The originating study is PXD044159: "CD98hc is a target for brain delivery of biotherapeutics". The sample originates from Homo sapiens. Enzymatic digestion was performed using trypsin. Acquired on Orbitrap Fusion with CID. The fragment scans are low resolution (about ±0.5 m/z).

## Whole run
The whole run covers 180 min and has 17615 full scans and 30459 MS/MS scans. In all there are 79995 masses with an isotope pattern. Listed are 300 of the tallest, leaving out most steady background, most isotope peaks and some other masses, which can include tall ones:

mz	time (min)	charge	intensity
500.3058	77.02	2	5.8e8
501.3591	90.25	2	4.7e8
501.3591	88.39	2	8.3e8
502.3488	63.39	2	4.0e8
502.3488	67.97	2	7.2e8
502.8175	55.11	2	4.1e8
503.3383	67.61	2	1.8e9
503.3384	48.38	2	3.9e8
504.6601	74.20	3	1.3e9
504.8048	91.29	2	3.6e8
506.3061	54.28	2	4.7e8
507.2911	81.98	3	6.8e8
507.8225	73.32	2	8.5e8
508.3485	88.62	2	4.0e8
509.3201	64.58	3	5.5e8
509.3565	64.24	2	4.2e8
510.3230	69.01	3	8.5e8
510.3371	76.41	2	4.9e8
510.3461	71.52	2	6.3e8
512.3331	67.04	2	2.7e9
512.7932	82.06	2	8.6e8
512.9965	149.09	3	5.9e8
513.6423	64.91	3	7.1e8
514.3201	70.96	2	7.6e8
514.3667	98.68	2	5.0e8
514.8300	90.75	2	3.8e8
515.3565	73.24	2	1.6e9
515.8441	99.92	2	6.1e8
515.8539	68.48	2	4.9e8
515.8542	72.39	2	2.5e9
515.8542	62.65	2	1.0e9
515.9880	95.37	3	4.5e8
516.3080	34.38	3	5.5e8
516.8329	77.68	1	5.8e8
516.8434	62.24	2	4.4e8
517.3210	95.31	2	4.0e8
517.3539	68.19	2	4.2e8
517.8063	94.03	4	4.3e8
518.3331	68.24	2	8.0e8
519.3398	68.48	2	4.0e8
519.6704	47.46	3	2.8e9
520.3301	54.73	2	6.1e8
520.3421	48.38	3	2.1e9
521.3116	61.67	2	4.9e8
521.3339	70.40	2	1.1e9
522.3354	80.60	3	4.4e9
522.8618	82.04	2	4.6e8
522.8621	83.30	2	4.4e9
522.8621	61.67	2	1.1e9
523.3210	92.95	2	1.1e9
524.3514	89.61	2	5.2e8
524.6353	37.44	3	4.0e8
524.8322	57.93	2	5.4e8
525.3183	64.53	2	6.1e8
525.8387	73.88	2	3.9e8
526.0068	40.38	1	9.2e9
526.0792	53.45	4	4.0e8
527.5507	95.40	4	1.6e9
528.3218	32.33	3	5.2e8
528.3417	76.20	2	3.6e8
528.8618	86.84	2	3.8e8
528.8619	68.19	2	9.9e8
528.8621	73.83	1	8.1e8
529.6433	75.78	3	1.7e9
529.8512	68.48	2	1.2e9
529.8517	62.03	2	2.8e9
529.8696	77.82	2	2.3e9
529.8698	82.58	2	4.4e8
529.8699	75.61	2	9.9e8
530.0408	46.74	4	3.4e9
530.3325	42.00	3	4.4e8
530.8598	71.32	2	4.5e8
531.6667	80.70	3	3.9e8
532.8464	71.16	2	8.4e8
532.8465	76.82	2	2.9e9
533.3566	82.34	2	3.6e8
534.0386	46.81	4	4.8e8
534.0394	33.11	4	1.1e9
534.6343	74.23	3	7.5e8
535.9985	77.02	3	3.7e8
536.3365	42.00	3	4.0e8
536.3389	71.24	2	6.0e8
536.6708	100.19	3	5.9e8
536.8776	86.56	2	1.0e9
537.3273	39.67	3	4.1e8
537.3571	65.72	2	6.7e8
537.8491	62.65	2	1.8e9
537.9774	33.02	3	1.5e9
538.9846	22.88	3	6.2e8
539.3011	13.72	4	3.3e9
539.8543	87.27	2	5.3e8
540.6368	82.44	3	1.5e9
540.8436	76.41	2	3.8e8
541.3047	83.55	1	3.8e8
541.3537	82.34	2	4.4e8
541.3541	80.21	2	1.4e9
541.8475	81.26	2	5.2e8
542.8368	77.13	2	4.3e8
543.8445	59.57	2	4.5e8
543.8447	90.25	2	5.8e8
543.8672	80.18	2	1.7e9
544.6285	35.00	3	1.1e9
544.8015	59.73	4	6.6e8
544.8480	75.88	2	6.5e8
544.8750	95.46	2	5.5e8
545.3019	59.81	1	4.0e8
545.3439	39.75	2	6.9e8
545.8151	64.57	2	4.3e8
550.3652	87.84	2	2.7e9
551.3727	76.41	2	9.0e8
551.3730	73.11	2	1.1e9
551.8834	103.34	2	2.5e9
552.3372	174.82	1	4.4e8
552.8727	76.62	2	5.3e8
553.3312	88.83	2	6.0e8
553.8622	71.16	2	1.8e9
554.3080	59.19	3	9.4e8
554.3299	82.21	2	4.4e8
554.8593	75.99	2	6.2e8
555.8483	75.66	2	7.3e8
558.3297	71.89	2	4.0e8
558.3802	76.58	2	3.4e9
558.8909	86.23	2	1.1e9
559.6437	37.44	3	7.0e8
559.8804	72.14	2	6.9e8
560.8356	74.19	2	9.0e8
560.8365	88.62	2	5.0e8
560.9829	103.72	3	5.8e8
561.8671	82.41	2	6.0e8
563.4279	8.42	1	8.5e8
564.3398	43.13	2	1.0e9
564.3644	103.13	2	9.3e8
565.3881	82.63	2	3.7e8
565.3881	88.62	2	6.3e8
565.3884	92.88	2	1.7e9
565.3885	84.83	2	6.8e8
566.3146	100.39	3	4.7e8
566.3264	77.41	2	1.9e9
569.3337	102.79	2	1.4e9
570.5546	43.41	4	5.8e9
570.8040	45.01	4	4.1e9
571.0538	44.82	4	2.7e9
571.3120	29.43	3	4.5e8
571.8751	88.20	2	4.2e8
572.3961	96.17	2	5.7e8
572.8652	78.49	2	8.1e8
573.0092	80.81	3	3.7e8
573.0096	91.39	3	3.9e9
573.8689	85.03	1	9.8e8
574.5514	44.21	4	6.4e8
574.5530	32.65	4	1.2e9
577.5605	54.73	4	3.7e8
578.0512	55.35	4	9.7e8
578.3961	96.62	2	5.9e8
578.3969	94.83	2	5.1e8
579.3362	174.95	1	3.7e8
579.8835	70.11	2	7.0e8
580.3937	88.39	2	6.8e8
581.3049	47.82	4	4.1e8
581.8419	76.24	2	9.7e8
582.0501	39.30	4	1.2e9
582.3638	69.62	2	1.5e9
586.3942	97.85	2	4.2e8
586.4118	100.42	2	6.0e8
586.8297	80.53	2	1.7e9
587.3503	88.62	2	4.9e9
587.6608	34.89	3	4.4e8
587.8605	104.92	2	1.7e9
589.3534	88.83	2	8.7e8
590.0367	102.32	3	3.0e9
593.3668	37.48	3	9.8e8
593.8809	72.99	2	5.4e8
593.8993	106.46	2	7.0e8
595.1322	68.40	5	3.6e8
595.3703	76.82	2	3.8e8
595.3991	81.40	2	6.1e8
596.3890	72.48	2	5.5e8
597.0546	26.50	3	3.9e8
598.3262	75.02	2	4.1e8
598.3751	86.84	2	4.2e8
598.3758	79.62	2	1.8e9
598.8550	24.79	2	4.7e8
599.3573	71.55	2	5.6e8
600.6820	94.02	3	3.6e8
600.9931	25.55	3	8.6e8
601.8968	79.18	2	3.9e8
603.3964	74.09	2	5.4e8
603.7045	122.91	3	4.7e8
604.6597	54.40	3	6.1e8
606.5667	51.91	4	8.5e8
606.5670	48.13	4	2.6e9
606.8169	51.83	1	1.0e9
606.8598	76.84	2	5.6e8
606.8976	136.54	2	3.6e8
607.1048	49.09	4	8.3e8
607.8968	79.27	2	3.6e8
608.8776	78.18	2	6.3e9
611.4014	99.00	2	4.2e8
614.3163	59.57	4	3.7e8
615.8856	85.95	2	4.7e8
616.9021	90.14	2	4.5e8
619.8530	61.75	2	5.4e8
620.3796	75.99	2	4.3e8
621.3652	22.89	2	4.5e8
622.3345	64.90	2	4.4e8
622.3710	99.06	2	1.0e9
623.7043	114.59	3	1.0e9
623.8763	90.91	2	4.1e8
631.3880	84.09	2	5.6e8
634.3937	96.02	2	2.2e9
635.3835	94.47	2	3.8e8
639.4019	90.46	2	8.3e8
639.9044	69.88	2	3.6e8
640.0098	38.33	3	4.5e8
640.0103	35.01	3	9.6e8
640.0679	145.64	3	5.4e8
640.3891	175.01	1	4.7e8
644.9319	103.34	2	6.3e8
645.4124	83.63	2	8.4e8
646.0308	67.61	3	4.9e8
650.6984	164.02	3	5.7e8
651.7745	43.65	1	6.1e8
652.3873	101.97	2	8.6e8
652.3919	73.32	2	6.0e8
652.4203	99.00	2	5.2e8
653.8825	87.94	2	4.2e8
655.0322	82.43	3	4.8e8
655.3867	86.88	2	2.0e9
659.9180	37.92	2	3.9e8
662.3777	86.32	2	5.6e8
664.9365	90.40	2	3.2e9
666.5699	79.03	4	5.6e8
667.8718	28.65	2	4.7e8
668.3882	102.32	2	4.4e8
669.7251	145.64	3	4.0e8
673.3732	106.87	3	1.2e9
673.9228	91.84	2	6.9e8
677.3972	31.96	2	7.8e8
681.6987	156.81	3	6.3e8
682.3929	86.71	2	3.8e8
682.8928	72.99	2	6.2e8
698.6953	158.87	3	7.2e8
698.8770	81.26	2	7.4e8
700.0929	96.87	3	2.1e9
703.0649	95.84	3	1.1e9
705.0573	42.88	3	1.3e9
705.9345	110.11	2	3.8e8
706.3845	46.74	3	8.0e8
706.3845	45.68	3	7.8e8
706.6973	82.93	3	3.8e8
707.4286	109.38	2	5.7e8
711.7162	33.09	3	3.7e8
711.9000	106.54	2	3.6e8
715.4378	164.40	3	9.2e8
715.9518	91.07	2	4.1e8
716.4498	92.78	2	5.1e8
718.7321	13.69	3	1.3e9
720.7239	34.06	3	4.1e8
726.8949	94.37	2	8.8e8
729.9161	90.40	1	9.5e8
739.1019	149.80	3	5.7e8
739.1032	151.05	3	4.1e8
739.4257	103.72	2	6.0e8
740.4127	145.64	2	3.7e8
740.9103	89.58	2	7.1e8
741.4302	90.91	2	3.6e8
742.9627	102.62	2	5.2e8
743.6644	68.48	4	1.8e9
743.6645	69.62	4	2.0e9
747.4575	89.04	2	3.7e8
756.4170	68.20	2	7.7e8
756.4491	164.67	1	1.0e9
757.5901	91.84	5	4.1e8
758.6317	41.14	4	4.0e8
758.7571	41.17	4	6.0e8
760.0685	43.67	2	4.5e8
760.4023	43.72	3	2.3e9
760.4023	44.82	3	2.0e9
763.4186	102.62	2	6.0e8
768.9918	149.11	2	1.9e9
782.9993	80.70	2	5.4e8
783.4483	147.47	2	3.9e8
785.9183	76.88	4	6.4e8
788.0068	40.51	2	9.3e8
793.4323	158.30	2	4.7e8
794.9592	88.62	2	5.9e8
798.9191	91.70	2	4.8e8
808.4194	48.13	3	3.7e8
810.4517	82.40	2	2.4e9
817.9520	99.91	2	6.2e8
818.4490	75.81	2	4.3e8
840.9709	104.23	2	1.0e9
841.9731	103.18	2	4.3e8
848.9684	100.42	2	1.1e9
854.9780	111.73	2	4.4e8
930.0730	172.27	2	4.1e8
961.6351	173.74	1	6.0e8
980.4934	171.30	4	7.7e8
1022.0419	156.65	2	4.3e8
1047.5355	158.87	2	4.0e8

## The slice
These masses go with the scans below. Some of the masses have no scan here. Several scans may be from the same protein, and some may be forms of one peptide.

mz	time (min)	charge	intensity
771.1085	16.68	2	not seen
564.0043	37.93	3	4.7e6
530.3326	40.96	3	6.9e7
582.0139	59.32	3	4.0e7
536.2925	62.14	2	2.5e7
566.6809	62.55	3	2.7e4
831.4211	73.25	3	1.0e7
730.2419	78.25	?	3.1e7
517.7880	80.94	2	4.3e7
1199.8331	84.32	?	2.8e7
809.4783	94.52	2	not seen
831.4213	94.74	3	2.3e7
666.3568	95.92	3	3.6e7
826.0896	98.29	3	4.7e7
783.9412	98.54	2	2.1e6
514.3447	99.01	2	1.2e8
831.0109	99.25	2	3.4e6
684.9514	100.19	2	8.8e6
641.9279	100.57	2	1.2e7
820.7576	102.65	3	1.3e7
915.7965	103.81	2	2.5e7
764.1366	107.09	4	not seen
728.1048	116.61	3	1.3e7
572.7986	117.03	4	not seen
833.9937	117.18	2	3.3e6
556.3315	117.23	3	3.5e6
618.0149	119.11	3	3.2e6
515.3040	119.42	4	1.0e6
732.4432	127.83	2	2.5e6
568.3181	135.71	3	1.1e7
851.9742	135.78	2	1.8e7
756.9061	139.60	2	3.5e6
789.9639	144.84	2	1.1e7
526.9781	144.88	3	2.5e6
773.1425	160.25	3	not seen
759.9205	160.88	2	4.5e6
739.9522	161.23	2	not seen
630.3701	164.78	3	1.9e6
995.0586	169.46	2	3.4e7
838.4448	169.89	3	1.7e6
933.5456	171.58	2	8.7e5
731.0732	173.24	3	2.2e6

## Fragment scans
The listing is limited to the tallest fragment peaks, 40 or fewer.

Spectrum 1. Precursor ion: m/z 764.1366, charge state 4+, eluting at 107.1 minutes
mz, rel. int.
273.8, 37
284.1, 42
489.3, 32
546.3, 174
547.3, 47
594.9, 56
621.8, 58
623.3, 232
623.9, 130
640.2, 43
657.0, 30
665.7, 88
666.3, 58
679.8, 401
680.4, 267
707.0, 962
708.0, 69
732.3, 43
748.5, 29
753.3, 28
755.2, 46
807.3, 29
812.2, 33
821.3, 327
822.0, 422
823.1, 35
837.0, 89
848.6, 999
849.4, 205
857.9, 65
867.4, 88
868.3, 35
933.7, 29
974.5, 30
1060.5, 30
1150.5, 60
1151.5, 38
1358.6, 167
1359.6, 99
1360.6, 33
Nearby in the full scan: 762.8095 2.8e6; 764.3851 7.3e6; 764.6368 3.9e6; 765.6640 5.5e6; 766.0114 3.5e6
Ions assigned:
546.3 y3 +P[Oxidation]GK[TMT6plex]
273.8 y3 2+
621.8 y10 2+
707.0 y12 2+ +P[Oxidation]G
848.6 y15 2+ +P[Oxidation]GI
933.7 y17 2+ +GI
489.3 b3 +[TMT6plex]-MGA
1060.5 b9
623.3 b11 2+ +QG
1358.6 b12 +I
679.8 b12 2+
821.3 b15 2+ +P[Oxidation]GI
547.3 y3 13C
1359.6 b12 13C
Best match: [TMT6plex]-MGATGPMGQQGIP[Oxidation]GIP[Oxidation]GPP[Oxidation]GPM[Oxidation]GQP[Oxidation]GK[TMT6plex] - unlikely or [TMT6plex]-MGATGPMGQQGIP[Oxidation]GIP[Oxidation]GP[Oxidation]P[Oxidation]GPMGQP[Oxidation]GK[TMT6plex] - unlikely or [TMT6plex]-MGATGPMGQQGIP[Oxidation]GIP[Oxidation]GPP[Oxidation]GP[Oxidation]MGQP[Oxidation]GK[TMT6plex] - unlikely
These differ only in where the modification sits.
Protein: Collagen alpha-1(XVI) chain (COL16A1, Q07092), if the peptide is right

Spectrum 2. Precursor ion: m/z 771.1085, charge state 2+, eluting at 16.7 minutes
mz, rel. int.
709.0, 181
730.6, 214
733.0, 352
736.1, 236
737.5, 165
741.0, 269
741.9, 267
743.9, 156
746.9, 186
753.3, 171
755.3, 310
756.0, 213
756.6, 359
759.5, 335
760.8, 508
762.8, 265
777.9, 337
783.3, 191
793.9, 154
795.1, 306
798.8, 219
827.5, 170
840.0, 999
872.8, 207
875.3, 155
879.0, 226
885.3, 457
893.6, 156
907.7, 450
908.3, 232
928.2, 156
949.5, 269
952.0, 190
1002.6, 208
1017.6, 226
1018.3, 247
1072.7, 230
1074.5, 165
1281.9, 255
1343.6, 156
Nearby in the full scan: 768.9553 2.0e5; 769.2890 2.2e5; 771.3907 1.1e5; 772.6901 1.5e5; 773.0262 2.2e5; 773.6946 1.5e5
Ions assigned: none made
Best match: no reliable match

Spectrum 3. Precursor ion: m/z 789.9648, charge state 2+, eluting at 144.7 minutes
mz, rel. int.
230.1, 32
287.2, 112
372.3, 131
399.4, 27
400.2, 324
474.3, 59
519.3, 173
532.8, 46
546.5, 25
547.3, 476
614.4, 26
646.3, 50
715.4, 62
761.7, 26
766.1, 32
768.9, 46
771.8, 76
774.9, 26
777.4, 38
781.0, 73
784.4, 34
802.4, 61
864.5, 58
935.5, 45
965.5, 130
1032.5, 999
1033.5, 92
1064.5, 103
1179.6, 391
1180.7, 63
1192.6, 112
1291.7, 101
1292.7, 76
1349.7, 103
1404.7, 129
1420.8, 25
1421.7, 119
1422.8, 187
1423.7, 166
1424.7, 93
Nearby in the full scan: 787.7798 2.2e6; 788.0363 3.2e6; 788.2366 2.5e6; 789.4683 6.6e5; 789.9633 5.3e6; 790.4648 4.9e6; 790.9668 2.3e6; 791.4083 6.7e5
Ions assigned:
614.4 y5
777.4 y6 +Y
864.5 y7 +S
935.5 y8 +A
1032.5 y9 +P
1179.6 y10 +F
287.2 b1 +[TMT6plex]-G
400.2 b2 +L
547.3 b3 +F
715.4 b5 +PA
802.4 b6 +S
965.5 b7 +Y
1064.5 b8 +V
1192.6 b9 +Q
1291.7 b10 +V
1404.7 b11 +I
784.4 b6-H2O
372.3 a2
519.3 a3
781.0 p-H2O 2+
1033.5 y9 13C
1180.7 y10 13C
Best match: [TMT6plex]-GLFPASYVQVIR - confident
Protein: Isoform 2 of Sorting nexin-18 (SNX18, Q96RF0-2) (or a close relative)

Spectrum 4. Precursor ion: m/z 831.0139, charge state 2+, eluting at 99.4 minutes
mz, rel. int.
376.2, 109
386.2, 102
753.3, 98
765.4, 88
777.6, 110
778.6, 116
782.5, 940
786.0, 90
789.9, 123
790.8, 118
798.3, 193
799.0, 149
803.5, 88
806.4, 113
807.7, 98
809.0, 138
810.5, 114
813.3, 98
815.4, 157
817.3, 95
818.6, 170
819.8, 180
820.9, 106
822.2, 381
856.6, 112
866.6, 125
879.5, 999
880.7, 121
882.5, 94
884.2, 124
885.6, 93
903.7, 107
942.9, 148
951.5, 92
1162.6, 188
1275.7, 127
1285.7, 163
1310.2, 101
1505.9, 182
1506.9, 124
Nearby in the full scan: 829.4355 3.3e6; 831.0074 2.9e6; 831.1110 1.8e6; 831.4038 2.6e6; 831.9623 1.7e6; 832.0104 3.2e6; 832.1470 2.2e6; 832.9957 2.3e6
Ions assigned:
376.2 y1 +K[TMT6plex]
879.5 y6
1162.6 y9 +PAD
1275.7 y10 +I
386.2 b1 +[TMT6plex]-R
782.5 b5
1285.7 b10
765.4 b5-NH3
822.2 p-H2O 2+
Best match: [TMT6plex]-RIPADTFAALK[TMT6plex] - confident
Protein: Ras GTPase-activating-like protein IQGAP1 (IQGAP1, P46940)

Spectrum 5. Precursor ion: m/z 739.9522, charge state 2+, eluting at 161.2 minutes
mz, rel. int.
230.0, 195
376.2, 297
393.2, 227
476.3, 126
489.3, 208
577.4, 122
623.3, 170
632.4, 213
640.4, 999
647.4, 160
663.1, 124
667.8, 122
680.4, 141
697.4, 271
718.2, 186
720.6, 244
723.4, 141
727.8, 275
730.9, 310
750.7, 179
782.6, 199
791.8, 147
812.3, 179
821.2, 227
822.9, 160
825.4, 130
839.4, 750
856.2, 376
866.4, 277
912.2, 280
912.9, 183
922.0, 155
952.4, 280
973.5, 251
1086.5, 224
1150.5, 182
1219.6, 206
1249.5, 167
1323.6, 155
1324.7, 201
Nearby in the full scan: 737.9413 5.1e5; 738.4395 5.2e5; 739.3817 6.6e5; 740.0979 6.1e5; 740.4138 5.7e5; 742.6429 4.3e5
Ions assigned:
640.4 y6
697.4 y7 +G
973.5 y9 +YL
1086.5 y10 +I
393.2 b1 +[TMT6plex]-Y
782.6 b4 +IYL
839.4 b5 +G
952.4 b6 +L
623.3 y6-NH3
680.4 y7-NH3
730.9 p-H2O 2+
Best match: [TMT6plex]-YIYLGLPAALR - probable
Protein: Solute carrier organic anion transporter family member 1A2 (SLCO1A2, P46721)

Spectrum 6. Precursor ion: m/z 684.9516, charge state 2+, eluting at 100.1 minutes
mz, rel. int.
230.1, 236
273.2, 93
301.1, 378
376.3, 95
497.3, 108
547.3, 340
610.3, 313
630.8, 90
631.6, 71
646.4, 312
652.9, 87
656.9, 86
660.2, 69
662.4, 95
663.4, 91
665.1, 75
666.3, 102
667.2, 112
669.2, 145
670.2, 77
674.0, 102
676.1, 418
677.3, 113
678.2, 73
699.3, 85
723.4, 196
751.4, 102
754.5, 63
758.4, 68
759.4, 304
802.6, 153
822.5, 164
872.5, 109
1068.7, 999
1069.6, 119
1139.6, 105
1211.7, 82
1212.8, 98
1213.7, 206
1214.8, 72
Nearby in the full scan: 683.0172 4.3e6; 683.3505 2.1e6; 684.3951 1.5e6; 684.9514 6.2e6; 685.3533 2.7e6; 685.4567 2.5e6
Ions assigned:
376.3 y1 +K[TMT6plex]
547.3 y3 +GN
646.4 y4 +V
759.4 y5 +I
872.5 y6 +I
1068.7 y8 +PV
301.1 b1 +[TMT6plex]-A
497.3 b3 +PV
610.3 b4 +I
723.4 b5 +I
822.5 b6 +V
273.2 a1
676.1 p-H2O 2+
1069.6 y8 13C
Best match: [TMT6plex]-APVIIVGNK[TMT6plex] - confident
Protein: Ras-like protein family member 11A (RASL11A, Q6T310)

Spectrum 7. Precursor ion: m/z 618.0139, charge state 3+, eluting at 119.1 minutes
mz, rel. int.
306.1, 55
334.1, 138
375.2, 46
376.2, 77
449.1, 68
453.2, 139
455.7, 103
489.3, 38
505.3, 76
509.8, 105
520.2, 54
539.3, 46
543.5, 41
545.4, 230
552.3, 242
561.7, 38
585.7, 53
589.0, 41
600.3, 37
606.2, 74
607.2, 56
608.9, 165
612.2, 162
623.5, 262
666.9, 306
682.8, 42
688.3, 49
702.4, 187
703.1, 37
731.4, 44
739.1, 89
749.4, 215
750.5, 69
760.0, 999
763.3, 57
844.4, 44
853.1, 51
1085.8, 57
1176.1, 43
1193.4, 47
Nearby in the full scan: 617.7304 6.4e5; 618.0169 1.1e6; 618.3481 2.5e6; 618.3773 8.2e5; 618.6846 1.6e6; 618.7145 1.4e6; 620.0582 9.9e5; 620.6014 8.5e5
Ions assigned:
376.2 y1 +K[TMT6plex]
539.3 y2 +Y
749.4 y4 +PL
375.2 y4 2+
453.2 y5 2+ +R
509.8 y6 2+ +L
545.4 y7 2+ +A
623.5 y9 2+ +GV
666.9 y10 2+ +S
702.4 y11 2+ +A
760.0 y12 2+ +D
853.1 y13 2+ +W
334.1 b2 +FW
449.1 b3 +D
520.2 b4 +A
763.3 b7 +SGV
552.3 b10 2+ +ALR
739.1 b13 2+ +PLY
731.4 y4-H2O
306.1 a2
612.2 p-H2O 3+
750.5 y4 13C
Best match: FWDASGVALRPLYK[TMT6plex] - confident
Protein: Lethal(2) giant larvae protein homolog 1 (LLGL1, Q15334)

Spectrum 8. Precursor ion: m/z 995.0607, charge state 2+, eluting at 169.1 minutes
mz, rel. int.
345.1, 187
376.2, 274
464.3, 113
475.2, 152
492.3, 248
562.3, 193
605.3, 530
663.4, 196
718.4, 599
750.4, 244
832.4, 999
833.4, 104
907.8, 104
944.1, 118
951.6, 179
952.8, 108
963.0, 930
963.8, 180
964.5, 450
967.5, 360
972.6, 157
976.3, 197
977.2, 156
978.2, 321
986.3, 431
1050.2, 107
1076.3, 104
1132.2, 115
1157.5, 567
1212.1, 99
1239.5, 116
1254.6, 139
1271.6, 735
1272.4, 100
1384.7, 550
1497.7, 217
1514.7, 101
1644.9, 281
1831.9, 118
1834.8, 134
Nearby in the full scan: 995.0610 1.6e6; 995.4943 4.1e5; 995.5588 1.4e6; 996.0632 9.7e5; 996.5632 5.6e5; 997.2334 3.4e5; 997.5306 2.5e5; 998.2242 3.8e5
Ions assigned:
376.2 y1 +K[TMT6plex]
475.2 y2 +V
562.3 y3 +S
663.4 y4 +T
750.4 y5 +S
1157.5 y8 +YPF
1271.6 y9 +N
1384.7 y10 +L
1497.7 y11 +L
1644.9 y12 +F
345.1 b1 +[TMT6plex]-D
492.3 b2 +F
605.3 b3 +L
718.4 b4 +L
832.4 b5 +N
1239.5 b8 +YPF
1514.7 b11 +STS
1254.6 y9-NH3
464.3 a2
986.3 p-H2O 2+
833.4 b5 13C
1272.4 y9 13C
Best match: [TMT6plex]-DFLLNYPFSTSVK[TMT6plex] - confident
Protein: Serine protease 23 (PRSS23, O95084)

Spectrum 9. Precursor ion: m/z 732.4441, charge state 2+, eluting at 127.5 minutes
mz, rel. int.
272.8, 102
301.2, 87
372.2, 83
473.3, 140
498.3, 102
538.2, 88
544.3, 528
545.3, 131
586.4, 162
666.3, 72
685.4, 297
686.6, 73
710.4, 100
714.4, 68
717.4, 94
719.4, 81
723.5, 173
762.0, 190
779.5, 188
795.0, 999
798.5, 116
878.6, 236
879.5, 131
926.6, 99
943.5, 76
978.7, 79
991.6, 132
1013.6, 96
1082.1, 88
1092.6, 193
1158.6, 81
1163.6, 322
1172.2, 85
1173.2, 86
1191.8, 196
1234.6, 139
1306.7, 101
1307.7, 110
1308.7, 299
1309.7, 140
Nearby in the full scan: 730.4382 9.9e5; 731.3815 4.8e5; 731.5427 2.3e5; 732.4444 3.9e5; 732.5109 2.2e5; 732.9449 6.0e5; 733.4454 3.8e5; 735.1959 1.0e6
Ions assigned:
538.2 y4
666.3 y5 +Q
779.5 y6 +L
878.6 y7 +V
991.6 y8 +I
1092.6 y9 +T
1163.6 y10 +A
301.2 b1 +[TMT6plex]-A
372.2 b2 +A
473.3 b3 +T
586.4 b4 +I
685.4 b5 +V
798.5 b6 +L
926.6 b7 +Q
1013.6 b8 +S
1158.6 b9-H2O
723.5 p-H2O 2+
686.6 b5 13C
879.5 y7 13C
Best match: [TMT6plex]-AATIVLQSYLR - confident
Protein: Unconventional myosin-Va (MYO5A, Q9Y4I1)

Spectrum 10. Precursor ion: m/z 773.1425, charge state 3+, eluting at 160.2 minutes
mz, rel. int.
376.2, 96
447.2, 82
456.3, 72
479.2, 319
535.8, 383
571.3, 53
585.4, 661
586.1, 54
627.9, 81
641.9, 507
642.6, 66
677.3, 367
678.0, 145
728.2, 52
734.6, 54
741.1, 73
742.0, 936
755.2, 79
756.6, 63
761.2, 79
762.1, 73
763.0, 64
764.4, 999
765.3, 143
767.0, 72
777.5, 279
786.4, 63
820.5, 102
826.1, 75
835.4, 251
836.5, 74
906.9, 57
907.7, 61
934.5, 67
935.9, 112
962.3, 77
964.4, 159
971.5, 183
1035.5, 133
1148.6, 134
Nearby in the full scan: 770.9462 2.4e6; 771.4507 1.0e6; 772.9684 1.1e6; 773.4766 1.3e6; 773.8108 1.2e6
Ions assigned:
376.2 y1 +K[TMT6plex]
447.2 y2 +A
764.4 y5 +PGY
835.4 y6 +A
964.4 y7 +Q[Deamidated]
1035.5 y8 +A
1148.6 y9 +I
456.3 b2 +[TMT6plex]-LL
820.5 b6
479.2 b7 2+ +H
535.8 b8 2+ +I
585.4 b9 2+ +V
641.9 b10 2+ +I
677.3 b11 2+ +A
742.0 b12 2+ +Q[Deamidated]
777.5 b13 2+ +A
935.9 b16 2+ +PGY
971.5 b17 2+ +A
767.0 p-H2O 3+
765.3 y5 13C
836.5 y6 13C
Best match: [TMT6plex]-LLPPGIHIVIAQ[Deamidated]APGYAK[TMT6plex] - confident
Protein: Carboxypeptidase Z (CPZ, Q66K79)

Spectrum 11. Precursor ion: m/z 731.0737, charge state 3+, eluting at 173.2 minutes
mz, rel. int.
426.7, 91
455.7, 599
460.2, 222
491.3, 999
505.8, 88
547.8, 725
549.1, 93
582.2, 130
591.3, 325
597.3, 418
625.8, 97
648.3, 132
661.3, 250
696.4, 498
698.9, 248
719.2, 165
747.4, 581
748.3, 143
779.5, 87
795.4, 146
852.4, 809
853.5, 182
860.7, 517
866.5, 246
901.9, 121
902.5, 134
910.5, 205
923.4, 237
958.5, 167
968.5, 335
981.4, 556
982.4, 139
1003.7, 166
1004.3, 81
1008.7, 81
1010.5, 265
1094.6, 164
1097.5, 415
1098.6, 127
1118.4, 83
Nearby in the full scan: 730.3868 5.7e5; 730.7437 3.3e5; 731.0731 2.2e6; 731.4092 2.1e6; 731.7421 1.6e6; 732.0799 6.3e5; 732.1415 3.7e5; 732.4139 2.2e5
Ions assigned:
460.2 y4
597.3 y5 +H
696.4 y6 +V
795.4 y7 +V
852.4 y8 +G
426.7 y8 2+
923.4 y9 +A
1010.5 y10 +S
505.8 y10 2+
1097.5 y11 +S
648.3 b4
747.4 b5 +V
910.5 b6 +Y
455.7 b6 2+
981.4 b7 +A
1094.6 b8 +I
591.3 b9 2+ +S
698.9 b12 2+ +SAG
866.5 b15 2+ +VVH
901.9 b16 2+ +A
958.5 b17 2+ +I
625.8 b10-H2O 2+
853.5 y8 13C
982.4 b7 13C
1098.6 y11 13C
Best match: [TMT6plex]-EAAFVYAISSAGVVHAITR - confident
Protein: Protein Wnt-2b (WNT2B, Q93097)

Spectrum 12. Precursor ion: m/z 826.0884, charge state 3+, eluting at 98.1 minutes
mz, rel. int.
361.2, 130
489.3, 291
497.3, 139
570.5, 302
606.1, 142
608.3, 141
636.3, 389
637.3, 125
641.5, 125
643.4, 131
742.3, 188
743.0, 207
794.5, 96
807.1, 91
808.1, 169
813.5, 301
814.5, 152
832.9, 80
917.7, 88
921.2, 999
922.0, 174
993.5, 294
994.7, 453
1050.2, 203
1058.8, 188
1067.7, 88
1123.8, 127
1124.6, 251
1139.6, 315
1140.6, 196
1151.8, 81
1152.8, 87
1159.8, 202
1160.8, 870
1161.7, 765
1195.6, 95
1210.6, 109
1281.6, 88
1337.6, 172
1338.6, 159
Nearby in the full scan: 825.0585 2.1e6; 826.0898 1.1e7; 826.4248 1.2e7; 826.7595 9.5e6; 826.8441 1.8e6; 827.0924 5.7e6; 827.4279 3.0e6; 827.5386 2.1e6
Ions assigned:
643.4 y4
813.5 y6 +P[Oxidation]G
1139.6 y9 +P[Oxidation]GR
570.5 y9 2+
1210.6 y10 +A
606.1 y10 2+
1281.6 y11 +A
641.5 y11 2+
742.3 y13 2+ +MA
807.1 y14 2+ +E
921.2 y16 2+ +PM
994.7 y17 2+ +F
1058.8 y18 2+ +Q
361.2 b1 +[TMT6plex]-M
489.3 b2 +Q
636.3 b3 +F
993.5 b6 +PME
497.3 b6 2+
1124.6 b7 +M
1195.6 b8 +A
1337.6 b10 +AA
917.7 b15 2+
608.3 a3
637.3 b3 13C
814.5 y6 13C
1140.6 y9 13C
1338.6 b10 13C
Best match: [TMT6plex]-MQFPMEMAAAP[Oxidation]GRP[Oxidation]GPP[Oxidation]GK[TMT6plex] - likely
Protein: Collagen alpha-1(XVI) chain (COL16A1, Q07092), if the peptide is right

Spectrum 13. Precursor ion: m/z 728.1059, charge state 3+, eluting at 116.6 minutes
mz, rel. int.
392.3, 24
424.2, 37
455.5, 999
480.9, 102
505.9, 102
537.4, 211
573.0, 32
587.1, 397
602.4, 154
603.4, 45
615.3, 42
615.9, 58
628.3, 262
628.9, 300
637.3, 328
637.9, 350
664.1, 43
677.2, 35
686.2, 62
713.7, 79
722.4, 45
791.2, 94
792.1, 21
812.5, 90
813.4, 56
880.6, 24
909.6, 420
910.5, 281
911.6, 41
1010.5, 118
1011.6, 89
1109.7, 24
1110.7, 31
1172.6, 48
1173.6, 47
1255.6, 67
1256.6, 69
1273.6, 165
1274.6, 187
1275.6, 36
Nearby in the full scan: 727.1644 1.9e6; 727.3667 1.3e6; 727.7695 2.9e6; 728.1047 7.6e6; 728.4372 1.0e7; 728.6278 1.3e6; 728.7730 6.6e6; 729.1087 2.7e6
Ions assigned: none made
Best match: unidentified

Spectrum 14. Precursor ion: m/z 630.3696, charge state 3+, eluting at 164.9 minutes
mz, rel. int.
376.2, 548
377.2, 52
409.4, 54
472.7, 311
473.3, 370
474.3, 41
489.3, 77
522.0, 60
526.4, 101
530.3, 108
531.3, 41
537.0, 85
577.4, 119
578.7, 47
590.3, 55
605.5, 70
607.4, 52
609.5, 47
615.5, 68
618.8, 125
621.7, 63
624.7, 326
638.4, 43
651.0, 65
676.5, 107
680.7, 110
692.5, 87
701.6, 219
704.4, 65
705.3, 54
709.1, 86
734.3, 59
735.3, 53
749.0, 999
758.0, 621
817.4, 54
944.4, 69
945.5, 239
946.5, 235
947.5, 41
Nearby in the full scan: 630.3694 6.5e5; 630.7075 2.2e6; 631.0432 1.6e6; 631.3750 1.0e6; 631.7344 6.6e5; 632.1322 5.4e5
Ions assigned:
376.2 y1 +K[TMT6plex]
473.3 y2 +P
530.3 y3 +G
734.3 y5 +GM[Oxidation]
944.4 y7 +PL
472.7 y7 2+
537.0 y8 2+ +Q
704.4 b4
817.4 b5 +L
945.5 b6 +Q
522.0 b7 2+ +P
680.7 b10 2+ +LGM[Oxidation]
709.1 b11 2+ +G
676.5 a4
377.2 y1 13C
474.3 y2 13C
531.3 y3 13C
Best match: [TMT6plex]-VDFILQPLGM[Oxidation]GPK[TMT6plex] - confident
Protein: Carboxypeptidase Z (CPZ, Q66K79)

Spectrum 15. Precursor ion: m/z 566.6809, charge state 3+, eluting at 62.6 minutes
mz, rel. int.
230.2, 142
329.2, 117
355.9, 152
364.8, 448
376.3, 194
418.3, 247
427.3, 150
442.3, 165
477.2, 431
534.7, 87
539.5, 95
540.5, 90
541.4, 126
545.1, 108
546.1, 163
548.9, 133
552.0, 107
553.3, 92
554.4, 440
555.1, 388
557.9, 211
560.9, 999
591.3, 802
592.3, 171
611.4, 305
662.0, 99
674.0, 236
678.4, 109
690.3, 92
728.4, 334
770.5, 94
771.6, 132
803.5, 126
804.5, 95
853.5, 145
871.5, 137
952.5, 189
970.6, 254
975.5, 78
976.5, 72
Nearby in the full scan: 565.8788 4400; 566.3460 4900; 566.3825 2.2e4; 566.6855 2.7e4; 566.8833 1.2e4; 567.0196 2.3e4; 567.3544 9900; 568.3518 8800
Ions assigned:
376.3 y1 +K[TMT6plex]
477.2 y2 +T
591.3 y3 +N
728.4 y4 +H
364.8 y4 2+
678.4 y11 2+
442.3 b2 +[TMT6plex]-IV
770.5 b6
871.5 b7 +T
970.6 b8 +V
554.4 b9 2+ +H
611.4 b10 2+ +N
662.0 b11 2+ +T
853.5 b7-H2O
427.3 b7-H2O 2+
952.5 b8-H2O
560.9 p-H2O 3+
592.3 y3 13C
Best match: [TMT6plex]-IVLGGTTVHNTK[TMT6plex] - confident
Protein: Vacuolar protein sorting-associated protein 45 (VPS45, Q9NRW7)

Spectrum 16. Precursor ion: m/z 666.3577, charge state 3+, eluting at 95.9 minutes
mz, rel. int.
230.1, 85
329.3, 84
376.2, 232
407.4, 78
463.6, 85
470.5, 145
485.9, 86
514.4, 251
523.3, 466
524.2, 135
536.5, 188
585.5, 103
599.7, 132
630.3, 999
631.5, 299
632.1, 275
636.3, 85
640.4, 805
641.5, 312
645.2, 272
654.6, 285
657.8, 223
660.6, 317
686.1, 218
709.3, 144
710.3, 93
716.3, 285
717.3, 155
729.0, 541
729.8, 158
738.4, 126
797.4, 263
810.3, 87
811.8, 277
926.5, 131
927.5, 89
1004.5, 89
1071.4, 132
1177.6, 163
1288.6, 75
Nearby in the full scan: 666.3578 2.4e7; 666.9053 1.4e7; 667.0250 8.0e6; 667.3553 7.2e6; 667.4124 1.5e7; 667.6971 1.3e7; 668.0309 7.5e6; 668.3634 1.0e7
Ions assigned:
376.2 y1 +K[TMT6plex]
523.3 y2 +M[Oxidation]
709.3 y3 +W
810.3 y4 +T
485.9 y5 2+ +C[Carbamidomethyl]
1071.4 y6 +T
536.5 y6 2+
329.3 b1 +[TMT6plex]-V
716.3 b5
407.4 b6 2+ +P
926.5 b7 +I
463.6 b7 2+
514.4 b8 2+ +T
1288.6 b10 +C[Carbamidomethyl]T
645.2 b10 2+
811.8 b12 2+ +WM[Oxidation]
729.0 b11-H2O 2+
660.6 p-H2O 3+
524.2 y2 13C
717.3 b5 13C
927.5 b7 13C
Best match: [TMT6plex]-VTGTQPITC[Carbamidomethyl]TWM[Oxidation]K[TMT6plex] - confident
Protein: Myosin light chain kinase, smooth muscle (MYLK, Q15746)

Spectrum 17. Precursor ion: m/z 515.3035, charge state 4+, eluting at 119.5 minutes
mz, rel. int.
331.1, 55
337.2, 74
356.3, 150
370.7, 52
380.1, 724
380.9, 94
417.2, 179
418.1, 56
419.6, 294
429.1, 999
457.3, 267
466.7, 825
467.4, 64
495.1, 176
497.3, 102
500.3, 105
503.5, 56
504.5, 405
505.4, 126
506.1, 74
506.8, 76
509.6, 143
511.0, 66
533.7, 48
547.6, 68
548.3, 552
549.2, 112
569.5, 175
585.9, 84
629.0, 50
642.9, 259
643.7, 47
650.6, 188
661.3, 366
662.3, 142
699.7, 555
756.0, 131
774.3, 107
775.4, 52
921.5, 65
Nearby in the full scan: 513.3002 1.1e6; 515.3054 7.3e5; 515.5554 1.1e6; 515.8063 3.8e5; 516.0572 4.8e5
Ions assigned:
417.2 y3 +LER
548.3 y4 +M
661.3 y5 +I
331.1 y5 2+
774.3 y6 +L
921.5 y7 +F
650.6 y11 2+
533.7 b6 2+
569.5 b7 2+ +A
642.9 b8 2+ +F
429.1 b8 3+
699.7 b9 2+ +L
466.7 b9 3+
756.0 b10 2+ +I
504.5 b10 3+
585.9 b12 3+ +ML
380.1 b7 3+ or b3 2+
511.0 p-H2O 4+
418.1 y3 13C
549.2 y4 13C
662.3 y5 13C
775.4 y6 13C
Best match: [TMT6plex]-K[TMT6plex]GDIHGAFLIMLER - confident
Protein: Vacuolar protein sorting-associated protein 8 homolog (VPS8, Q8N3P4)

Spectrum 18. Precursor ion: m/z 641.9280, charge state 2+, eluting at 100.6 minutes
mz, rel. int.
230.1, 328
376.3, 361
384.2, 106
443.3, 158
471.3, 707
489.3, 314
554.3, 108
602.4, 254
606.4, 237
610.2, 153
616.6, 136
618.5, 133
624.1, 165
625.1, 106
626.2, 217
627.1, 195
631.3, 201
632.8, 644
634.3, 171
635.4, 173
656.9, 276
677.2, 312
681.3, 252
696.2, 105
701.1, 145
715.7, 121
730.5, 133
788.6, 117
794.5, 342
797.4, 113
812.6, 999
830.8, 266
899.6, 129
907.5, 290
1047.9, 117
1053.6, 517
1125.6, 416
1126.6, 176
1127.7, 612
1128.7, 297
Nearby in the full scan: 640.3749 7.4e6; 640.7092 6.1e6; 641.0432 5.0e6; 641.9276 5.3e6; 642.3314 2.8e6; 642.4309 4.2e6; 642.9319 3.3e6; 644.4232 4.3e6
Ions assigned:
376.3 y1 +K[TMT6plex]
489.3 y2 +L
602.4 y3 +I
812.6 y5 +PI
899.6 y6 +S
384.2 b2 +[TMT6plex]-PG
471.3 b3 +S
681.3 b5 +PI
794.5 b6 +I
907.5 b7 +L
443.3 a3
632.8 p-H2O 2+
Best match: [TMT6plex]-PGSPIILK[TMT6plex] - probable

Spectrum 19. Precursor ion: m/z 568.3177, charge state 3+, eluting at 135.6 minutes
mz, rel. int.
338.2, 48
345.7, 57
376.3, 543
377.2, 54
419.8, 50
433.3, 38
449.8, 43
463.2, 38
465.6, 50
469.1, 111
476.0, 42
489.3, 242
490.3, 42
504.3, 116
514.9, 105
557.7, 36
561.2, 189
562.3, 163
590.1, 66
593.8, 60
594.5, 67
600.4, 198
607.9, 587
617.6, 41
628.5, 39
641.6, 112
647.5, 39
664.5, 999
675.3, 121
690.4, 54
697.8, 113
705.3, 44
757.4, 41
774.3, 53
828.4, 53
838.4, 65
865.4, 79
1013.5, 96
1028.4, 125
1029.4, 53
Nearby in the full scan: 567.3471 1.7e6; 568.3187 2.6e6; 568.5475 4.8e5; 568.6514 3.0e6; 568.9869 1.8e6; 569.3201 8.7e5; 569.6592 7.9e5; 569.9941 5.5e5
Ions assigned:
376.3 y1 +K[TMT6plex]
489.3 y2 +I
675.3 y3 +W
338.2 y3 2+
838.4 y4 +Y
419.8 y4 2+
705.3 b4
865.4 b5 +C[Carbamidomethyl]
433.3 b5 2+
1028.4 b6 +Y
514.9 b6 2+
607.9 b7 2+ +W
664.5 b8 2+ +I
377.2 y1 13C
490.3 y2 13C
1029.4 b6 13C
Best match: [TMT6plex]-YAQIC[Carbamidomethyl]YWIK[TMT6plex] - confident
Protein: Serine protease 23 (PRSS23, O95084)

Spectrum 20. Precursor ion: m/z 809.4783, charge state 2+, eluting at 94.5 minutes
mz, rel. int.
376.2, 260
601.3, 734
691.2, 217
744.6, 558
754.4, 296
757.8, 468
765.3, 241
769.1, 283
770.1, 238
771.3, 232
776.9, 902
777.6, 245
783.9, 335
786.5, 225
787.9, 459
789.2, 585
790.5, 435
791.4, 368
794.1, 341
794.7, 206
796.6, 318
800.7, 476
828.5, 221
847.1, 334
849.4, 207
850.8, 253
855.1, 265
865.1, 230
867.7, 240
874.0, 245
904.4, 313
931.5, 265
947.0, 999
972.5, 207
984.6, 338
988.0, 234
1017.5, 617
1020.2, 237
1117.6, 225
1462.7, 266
Ions assigned:
376.2 y1 +K[TMT6plex]
771.3 y5
931.5 y6 +C[Carbamidomethyl]
1117.6 y8 +SV
754.4 y5-NH3
800.7 p-H2O 2+
Best match: [TMT6plex]-SALSVC[Carbamidomethyl]PLNAK[TMT6plex] - possible or [TMT6plex]-MAALRVLLSC[Carbamidomethyl]VR - unlikely
More than one peptide fits the precursor and some of the fragments.
Protein: Protein O-mannosyl-transferase TMTC4 (TMTC4, Q5T4D3), if the peptide is right

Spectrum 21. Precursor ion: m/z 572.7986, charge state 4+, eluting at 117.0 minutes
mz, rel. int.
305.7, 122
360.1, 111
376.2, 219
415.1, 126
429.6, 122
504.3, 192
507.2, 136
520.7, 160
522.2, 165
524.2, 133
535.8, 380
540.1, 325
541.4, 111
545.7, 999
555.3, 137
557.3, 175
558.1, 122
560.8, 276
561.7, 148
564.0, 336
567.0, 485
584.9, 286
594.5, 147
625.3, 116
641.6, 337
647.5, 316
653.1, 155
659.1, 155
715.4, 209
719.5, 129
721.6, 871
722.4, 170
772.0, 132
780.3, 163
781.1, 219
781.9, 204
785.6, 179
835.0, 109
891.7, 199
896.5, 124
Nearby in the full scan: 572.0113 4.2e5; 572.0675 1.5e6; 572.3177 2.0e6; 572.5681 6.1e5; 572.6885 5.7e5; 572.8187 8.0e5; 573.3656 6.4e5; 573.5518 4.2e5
Ions assigned:
376.2 y1 +K[TMT6plex]
507.2 y2 +M
584.9 y7 2+
641.6 y8 2+ +L
721.6 y9 2+ +C[Carbamidomethyl]
785.6 y10 2+ +Q
524.2 y10 3+
719.5 b4
560.8 b7 2+ +QC[Carbamidomethyl]L
835.0 b11 2+
891.7 b12 2+ +L
Best match: [TMT6plex]-LDC[Carbamidomethyl]TQC[Carbamidomethyl]LQHPWLMK[TMT6plex] - confident
Protein: Myosin light chain kinase, smooth muscle (MYLK, Q15746)

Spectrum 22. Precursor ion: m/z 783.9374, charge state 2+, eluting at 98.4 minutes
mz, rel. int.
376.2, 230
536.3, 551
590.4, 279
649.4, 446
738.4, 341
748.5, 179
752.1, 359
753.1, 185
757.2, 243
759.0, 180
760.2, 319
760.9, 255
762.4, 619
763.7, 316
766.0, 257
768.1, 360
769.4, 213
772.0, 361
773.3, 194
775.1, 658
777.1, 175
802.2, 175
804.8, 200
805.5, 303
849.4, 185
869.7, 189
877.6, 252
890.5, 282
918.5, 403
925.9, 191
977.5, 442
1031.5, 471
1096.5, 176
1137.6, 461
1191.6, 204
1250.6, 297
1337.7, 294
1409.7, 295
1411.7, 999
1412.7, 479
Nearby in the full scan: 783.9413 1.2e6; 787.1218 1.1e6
Ions assigned:
376.2 y1 +K[TMT6plex]
536.3 y2 +C[Carbamidomethyl]
649.4 y3 +L
762.4 y4 +L
890.5 y5 +Q
977.5 y6 +S
1137.6 y7 +C[Carbamidomethyl]
1250.6 y8 +L
590.4 b3 +[TMT6plex]-SLC[Carbamidomethyl]
805.5 b5 +SQ
918.5 b6 +L
1031.5 b7 +L
1191.6 b8 +C[Carbamidomethyl]
775.1 p-H2O 2+
Best match: [TMT6plex]-SLC[Carbamidomethyl]SQLLC[Carbamidomethyl]K[TMT6plex] - confident
Protein: G protein-coupled receptor kinase 6 (GRK6, P43250)

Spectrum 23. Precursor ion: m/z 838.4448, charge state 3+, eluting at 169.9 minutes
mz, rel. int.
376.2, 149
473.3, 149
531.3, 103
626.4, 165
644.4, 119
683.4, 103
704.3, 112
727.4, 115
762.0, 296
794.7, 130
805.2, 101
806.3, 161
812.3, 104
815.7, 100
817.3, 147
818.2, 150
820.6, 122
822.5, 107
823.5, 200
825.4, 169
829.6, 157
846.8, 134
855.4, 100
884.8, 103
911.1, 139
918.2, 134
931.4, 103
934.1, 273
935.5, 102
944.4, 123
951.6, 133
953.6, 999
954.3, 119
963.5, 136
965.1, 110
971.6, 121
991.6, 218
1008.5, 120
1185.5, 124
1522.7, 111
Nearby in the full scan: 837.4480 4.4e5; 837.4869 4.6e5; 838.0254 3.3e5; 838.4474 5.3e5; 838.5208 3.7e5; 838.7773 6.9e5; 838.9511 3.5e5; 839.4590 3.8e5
Ions assigned:
626.4 y6
727.4 y7 +T
951.6 y9 +SH
1008.5 y10 +G
1522.7 y14
762.0 y14 2+
812.3 y15 2+ +T
991.6 b7
825.4 b13 2+
944.4 b15 2+ +HT
704.3 y13-H2O 2+
935.5 b15-H2O 2+
963.5 a7
Best match: [TMT6plex]-ELFASLTPWAC[Carbamidomethyl]GSHTPLLAGR - probable
Protein: TBC1 domain family member 9B (TBC1D9B, Q66K14)

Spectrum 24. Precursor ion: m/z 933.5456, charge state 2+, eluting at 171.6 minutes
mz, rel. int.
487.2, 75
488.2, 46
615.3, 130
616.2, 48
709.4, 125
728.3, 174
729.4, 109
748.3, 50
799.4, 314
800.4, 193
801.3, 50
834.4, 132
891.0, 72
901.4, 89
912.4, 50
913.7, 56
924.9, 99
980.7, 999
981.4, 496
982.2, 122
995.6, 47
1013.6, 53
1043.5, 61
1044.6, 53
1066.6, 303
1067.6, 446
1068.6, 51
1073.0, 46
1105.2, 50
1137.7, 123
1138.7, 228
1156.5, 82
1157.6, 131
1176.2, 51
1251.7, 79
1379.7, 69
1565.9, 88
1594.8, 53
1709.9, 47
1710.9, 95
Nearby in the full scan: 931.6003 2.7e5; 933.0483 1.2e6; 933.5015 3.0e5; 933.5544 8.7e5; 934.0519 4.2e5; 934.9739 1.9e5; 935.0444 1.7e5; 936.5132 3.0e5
Ions assigned: none made
Best match: no peptide assigned

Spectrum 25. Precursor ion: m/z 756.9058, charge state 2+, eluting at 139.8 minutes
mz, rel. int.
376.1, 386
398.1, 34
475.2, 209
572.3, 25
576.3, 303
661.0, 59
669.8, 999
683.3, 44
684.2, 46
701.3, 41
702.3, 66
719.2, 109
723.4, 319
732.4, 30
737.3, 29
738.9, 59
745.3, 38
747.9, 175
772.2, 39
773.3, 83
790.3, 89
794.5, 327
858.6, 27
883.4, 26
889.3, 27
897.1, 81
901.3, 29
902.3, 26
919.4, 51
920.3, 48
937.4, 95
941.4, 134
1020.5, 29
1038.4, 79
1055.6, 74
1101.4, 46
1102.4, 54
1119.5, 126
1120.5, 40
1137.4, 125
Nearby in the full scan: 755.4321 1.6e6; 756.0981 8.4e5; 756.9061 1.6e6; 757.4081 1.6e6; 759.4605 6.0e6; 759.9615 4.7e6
Ions assigned:
376.1 y1 +K[TMT6plex]
475.2 y2 +V
576.3 y3 +T
723.4 y4 +F
794.5 y5 +A
941.4 y6 +F
1055.6 y7 +N
669.8 y9 2+ +PW
572.3 b5
719.2 b6 +F
790.3 b7 +A
937.4 b8 +F
1038.4 b9 +T
1137.4 b10 +V
701.3 b6-H2O
702.3 b6-NH3
772.2 b7-H2O
773.3 b7-NH3
919.4 b8-H2O
1020.5 b9-H2O
1119.5 b10-H2O
747.9 p-H2O 2+
Best match: SSPWNFAFTVK[TMT6plex] - confident
Protein: Band 4.1-like protein 1 (EPB41L1, Q9H4G0)

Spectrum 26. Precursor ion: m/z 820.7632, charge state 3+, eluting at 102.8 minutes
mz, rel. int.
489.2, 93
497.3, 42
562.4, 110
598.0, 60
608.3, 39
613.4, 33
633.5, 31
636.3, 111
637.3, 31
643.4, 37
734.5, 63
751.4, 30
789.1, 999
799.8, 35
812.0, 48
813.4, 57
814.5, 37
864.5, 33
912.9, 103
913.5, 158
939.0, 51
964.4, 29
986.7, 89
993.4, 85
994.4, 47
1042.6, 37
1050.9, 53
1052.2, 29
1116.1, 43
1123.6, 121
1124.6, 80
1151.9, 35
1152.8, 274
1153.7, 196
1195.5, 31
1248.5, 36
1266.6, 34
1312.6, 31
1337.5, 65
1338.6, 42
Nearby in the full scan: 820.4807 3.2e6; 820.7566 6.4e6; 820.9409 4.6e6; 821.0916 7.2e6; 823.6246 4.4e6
Ions assigned:
643.4 y4
813.4 y6 +P[Oxidation]G
1123.6 y9 +PGR
562.4 y9 2+
598.0 y10 2+ +A
633.5 y11 2+ +A
734.5 y13 2+ +MA
912.9 y16 2+ +PME
986.7 y17 2+ +F
489.2 b2 +[TMT6plex]-MQ
636.3 b3 +F
993.4 b6 +PME
1195.5 b8 +MA
1266.6 b9 +A
1337.5 b10 +A
1248.5 b9-H2O
608.3 a3
637.3 b3 13C
814.5 y6 13C
994.4 b6 13C
1338.6 b10 13C
Best match: [TMT6plex]-MQFPMEMAAAPGRP[Oxidation]GPP[Oxidation]GK[TMT6plex] - likely
Protein: Collagen alpha-1(XVI) chain (COL16A1, Q07092), if the peptide is right

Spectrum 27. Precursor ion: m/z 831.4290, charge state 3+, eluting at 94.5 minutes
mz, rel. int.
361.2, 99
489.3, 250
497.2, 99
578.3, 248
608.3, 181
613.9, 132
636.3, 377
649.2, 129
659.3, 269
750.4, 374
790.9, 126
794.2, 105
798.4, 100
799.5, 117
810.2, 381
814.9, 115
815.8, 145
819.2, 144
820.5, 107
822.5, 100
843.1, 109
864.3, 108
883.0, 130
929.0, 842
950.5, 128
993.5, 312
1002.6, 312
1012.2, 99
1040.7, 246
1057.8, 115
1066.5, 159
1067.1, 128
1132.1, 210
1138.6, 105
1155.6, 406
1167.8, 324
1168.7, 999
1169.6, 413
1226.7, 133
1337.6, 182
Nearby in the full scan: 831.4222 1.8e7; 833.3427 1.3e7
Ions assigned:
659.3 y4
1155.6 y9
578.3 y9 2+
1226.7 y10 +A
613.9 y10 2+
649.2 y11 2+ +A
750.4 y13 2+ +MA
814.9 y14 2+ +E
929.0 y16 2+ +PM
1002.6 y17 2+ +F
1066.5 y18 2+ +Q
361.2 b1 +[TMT6plex]-M
489.3 b2 +Q
636.3 b3 +F
864.3 b5 +PM
993.5 b6 +E
497.2 b6 2+
1337.6 b10
1138.6 y9-NH3
608.3 a3
Best match: [TMT6plex]-MQFPMEMAAAP[Oxidation]GRP[Oxidation]GP[Oxidation]P[Oxidation]GK[TMT6plex] - unlikely
Protein: Collagen alpha-1(XVI) chain (COL16A1, Q07092), if the peptide is right

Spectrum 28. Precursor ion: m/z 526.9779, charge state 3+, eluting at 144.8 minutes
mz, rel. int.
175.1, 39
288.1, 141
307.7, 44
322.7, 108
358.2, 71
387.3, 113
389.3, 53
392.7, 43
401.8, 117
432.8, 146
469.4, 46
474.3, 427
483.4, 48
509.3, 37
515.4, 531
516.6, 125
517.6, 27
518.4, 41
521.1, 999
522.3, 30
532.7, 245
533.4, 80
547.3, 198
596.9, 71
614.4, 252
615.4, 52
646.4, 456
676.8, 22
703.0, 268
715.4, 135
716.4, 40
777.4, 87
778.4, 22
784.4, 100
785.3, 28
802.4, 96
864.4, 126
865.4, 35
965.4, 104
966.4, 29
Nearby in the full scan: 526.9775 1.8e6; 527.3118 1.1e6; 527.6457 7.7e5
The same neutral mass as scan 3, in a different charge state and at about the same time. Recurring here: that scan's b3, b5, b6, b7, y5, y6 and y7.
Ions assigned:
175.1 y1 +R
288.1 y2 +I
387.3 y3 +V
515.4 y4 +Q
614.4 y5 +V
307.7 y5 2+
777.4 y6 +Y
389.3 y6 2+
864.4 y7 +S
432.8 y7 2+
547.3 b3 +[TMT6plex]-GLF
322.7 b4 2+ +P
715.4 b5 +A
358.2 b5 2+
802.4 b6 +S
401.8 b6 2+
965.4 b7 +Y
483.4 b7 2+
532.7 b8 2+ +V
596.9 b9 2+ +Q
646.4 b10 2+ +V
703.0 b11 2+ +I
784.4 b6-H2O
392.7 b6-H2O 2+
474.3 b7-H2O 2+
521.1 p-H2O 3+
615.4 y5 13C
716.4 b5 13C
778.4 y6 13C
785.3 b6-H2O 13C
865.4 y7 13C
966.4 b7 13C
Best match: [TMT6plex]-GLFPASYVQVIR - confident
Protein: Isoform 2 of Sorting nexin-18 (SNX18, Q96RF0-2) (or a close relative)

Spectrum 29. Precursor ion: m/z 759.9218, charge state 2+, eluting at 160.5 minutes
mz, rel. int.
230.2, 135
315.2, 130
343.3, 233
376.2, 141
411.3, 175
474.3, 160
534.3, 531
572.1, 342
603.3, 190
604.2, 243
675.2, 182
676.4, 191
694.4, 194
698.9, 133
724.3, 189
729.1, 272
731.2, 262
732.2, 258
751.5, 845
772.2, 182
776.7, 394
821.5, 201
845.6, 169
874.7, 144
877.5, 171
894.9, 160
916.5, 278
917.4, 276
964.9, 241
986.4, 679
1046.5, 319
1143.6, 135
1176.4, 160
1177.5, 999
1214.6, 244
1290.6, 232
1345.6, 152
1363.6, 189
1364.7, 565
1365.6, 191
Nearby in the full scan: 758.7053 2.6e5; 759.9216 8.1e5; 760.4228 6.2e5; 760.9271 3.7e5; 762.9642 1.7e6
Ions assigned:
604.2 y5
675.2 y6 +A
916.5 y8 +QL
1176.4 y10 +ME
343.3 b1 +[TMT6plex]-L
474.3 b2 +M
603.3 b3 +E
731.2 b4 +Q
315.2 a1
Best match: [TMT6plex]-LMEQLANLAMR - probable or [TMT6plex]-LMEQLANIAMR - unlikely
I/L variants: identical fragment masses.
Protein: TBC1 domain family member 9B (TBC1D9B, Q66K14) (or a close relative)

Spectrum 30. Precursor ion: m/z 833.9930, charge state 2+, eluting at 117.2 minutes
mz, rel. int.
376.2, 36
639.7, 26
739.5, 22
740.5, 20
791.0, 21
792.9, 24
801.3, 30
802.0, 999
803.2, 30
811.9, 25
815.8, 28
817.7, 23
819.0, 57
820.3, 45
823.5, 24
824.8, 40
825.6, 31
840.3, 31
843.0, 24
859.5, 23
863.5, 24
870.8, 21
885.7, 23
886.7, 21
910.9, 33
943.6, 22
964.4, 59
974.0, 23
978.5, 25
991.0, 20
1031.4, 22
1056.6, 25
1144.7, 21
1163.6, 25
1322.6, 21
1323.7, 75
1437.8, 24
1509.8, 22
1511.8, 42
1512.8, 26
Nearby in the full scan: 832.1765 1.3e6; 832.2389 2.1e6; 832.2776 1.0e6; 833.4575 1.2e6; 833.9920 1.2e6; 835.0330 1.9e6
Ions assigned:
376.2 y1 +K[TMT6plex]
978.5 y6
802.0 b6
1144.7 b9 +TQL
Best match: [TMT6plex]-TSLSALTQLM[Oxidation]K[TMT6plex] - probable
Protein: Syntaxin-binding protein 3 (STXBP3, O00186)

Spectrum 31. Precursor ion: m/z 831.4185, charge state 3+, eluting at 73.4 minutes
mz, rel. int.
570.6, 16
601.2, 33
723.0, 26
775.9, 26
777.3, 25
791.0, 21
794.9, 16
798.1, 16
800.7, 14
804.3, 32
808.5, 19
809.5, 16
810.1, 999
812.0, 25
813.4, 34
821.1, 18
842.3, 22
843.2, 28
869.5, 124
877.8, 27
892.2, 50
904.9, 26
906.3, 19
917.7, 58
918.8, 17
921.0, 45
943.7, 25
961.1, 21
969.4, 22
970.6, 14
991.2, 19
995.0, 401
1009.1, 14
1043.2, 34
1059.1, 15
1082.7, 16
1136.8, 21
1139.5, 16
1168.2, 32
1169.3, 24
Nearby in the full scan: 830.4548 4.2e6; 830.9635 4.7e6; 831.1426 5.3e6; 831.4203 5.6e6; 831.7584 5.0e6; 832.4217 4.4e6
Ions assigned: none made
Best match: unknown

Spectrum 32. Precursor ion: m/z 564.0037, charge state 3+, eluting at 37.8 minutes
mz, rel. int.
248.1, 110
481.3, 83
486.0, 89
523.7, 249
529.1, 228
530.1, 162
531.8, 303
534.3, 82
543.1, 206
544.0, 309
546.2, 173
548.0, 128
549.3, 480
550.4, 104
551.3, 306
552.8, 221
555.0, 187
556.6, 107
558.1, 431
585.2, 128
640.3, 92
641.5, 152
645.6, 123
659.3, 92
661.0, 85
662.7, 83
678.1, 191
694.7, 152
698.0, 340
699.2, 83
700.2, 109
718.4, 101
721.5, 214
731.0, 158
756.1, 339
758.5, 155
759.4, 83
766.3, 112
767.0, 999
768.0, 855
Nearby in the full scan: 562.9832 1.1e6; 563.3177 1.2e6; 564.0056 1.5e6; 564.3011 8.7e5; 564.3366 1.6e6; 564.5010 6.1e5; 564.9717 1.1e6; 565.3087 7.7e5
Ions assigned:
659.3 b5
551.3 b10 2+
641.5 b5-H2O
758.5 b6 or b12 2+
Best match: [TMT6plex]-GLSATVTGGQK[TMT6plex]GR - probable
Protein: Myelin proteolipid protein (PLP1, P60201)

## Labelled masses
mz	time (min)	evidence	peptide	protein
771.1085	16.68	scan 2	not assigned	-
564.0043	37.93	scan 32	[TMT6plex]-GLSATVTGGQK[TMT6plex]GR	PLP1
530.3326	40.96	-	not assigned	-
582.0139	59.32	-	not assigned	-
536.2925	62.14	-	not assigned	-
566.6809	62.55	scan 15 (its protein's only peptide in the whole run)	[TMT6plex]-IVLGGTTVHNTK[TMT6plex]	VPS45 (rests on one peptide)
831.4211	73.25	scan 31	not assigned	-
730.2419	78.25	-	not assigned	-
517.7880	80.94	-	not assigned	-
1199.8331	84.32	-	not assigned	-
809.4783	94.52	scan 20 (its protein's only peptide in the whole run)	[TMT6plex]-SALSVC[Carbamidomethyl]PLNAK[TMT6plex] (uncertain)	TMTC4, if the peptide is right (rests on one peptide)
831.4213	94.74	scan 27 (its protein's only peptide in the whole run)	[TMT6plex]-MQFPMEMAAAP[Oxidation]GRP[Oxidation]GP[Oxidation]P[Oxidation]GK[TMT6plex] (only a guess)	COL16A1, if the peptide is right (rests on one peptide)
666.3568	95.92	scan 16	[TMT6plex]-VTGTQPITC[Carbamidomethyl]TWM[Oxidation]K[TMT6plex]	MYLK
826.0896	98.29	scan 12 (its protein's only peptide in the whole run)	[TMT6plex]-MQFPMEMAAAP[Oxidation]GRP[Oxidation]GPP[Oxidation]GK[TMT6plex] (uncertain)	COL16A1, if the peptide is right (rests on one peptide)
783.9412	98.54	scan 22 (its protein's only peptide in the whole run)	[TMT6plex]-SLC[Carbamidomethyl]SQLLC[Carbamidomethyl]K[TMT6plex]	GRK6 (rests on one peptide)
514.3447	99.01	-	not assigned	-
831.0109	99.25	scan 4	[TMT6plex]-RIPADTFAALK[TMT6plex]	IQGAP1
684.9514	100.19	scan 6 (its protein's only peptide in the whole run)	[TMT6plex]-APVIIVGNK[TMT6plex]	RASL11A (rests on one peptide)
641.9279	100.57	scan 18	[TMT6plex]-PGSPIILK[TMT6plex]	-
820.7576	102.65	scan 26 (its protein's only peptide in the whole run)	[TMT6plex]-MQFPMEMAAAPGRP[Oxidation]GPP[Oxidation]GK[TMT6plex] (uncertain)	COL16A1, if the peptide is right (rests on one peptide)
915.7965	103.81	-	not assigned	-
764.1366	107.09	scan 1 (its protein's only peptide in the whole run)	[TMT6plex]-MGATGPMGQQGIP[Oxidation]GIP[Oxidation]GPP[Oxidation]GPM[Oxidation]GQP[Oxidation]GK[TMT6plex] (only a guess)	COL16A1, if the peptide is right (rests on one peptide)
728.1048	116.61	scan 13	not assigned	-
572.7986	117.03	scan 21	[TMT6plex]-LDC[Carbamidomethyl]TQC[Carbamidomethyl]LQHPWLMK[TMT6plex]	MYLK
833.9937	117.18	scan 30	[TMT6plex]-TSLSALTQLM[Oxidation]K[TMT6plex]	STXBP3
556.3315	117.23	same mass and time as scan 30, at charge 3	[TMT6plex]-TSLSALTQLM[Oxidation]K[TMT6plex]	STXBP3
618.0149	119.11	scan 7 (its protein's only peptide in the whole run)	FWDASGVALRPLYK[TMT6plex]	LLGL1 (rests on one peptide)
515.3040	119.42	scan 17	[TMT6plex]-K[TMT6plex]GDIHGAFLIMLER	VPS8
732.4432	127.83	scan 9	[TMT6plex]-AATIVLQSYLR	MYO5A
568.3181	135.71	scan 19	[TMT6plex]-YAQIC[Carbamidomethyl]YWIK[TMT6plex]	PRSS23
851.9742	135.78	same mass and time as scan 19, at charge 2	[TMT6plex]-YAQIC[Carbamidomethyl]YWIK[TMT6plex]	PRSS23
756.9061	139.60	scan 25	SSPWNFAFTVK[TMT6plex]	EPB41L1
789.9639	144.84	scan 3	[TMT6plex]-GLFPASYVQVIR	SNX18 (or a close relative)
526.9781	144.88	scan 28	[TMT6plex]-GLFPASYVQVIR	SNX18 (or a close relative)
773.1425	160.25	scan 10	[TMT6plex]-LLPPGIHIVIAQ[Deamidated]APGYAK[TMT6plex]	CPZ
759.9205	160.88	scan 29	[TMT6plex]-LMEQLANLAMR	TBC1D9B (or a close relative)
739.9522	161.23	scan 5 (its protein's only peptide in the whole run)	[TMT6plex]-YIYLGLPAALR	SLCO1A2 (rests on one peptide)
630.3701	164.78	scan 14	[TMT6plex]-VDFILQPLGM[Oxidation]GPK[TMT6plex]	CPZ
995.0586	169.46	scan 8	[TMT6plex]-DFLLNYPFSTSVK[TMT6plex]	PRSS23
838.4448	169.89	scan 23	[TMT6plex]-ELFASLTPWAC[Carbamidomethyl]GSHTPLLAGR	TBC1D9B
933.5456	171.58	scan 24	not assigned	-
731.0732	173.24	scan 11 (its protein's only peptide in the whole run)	[TMT6plex]-EAAFVYAISSAGVVHAITR	WNT2B (rests on one peptide)

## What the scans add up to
- Scans 8 and 19: 2 peptides of Serine protease 23 (PRSS23, O95084). These scans cover residues 143-155 and 366-374 of its 383 residues.
- Scans 10 and 14: 2 peptides of Carboxypeptidase Z (CPZ, Q66K79). These scans cover residues 543-560 and 577-589 of its 652 residues.
- Scans 16 and 21: 2 peptides of Myosin light chain kinase, smooth muscle (MYLK, Q15746). These scans cover residues 1261-1273 and 1708-1721 of its 1914 residues.
- Scans 23 and 29: 2 peptides of TBC1 domain family member 9B (TBC1D9B, Q66K14). These scans cover residues 240-250 and 866-886 of its 1250 residues. 1 of the peptides could also come from a close relative.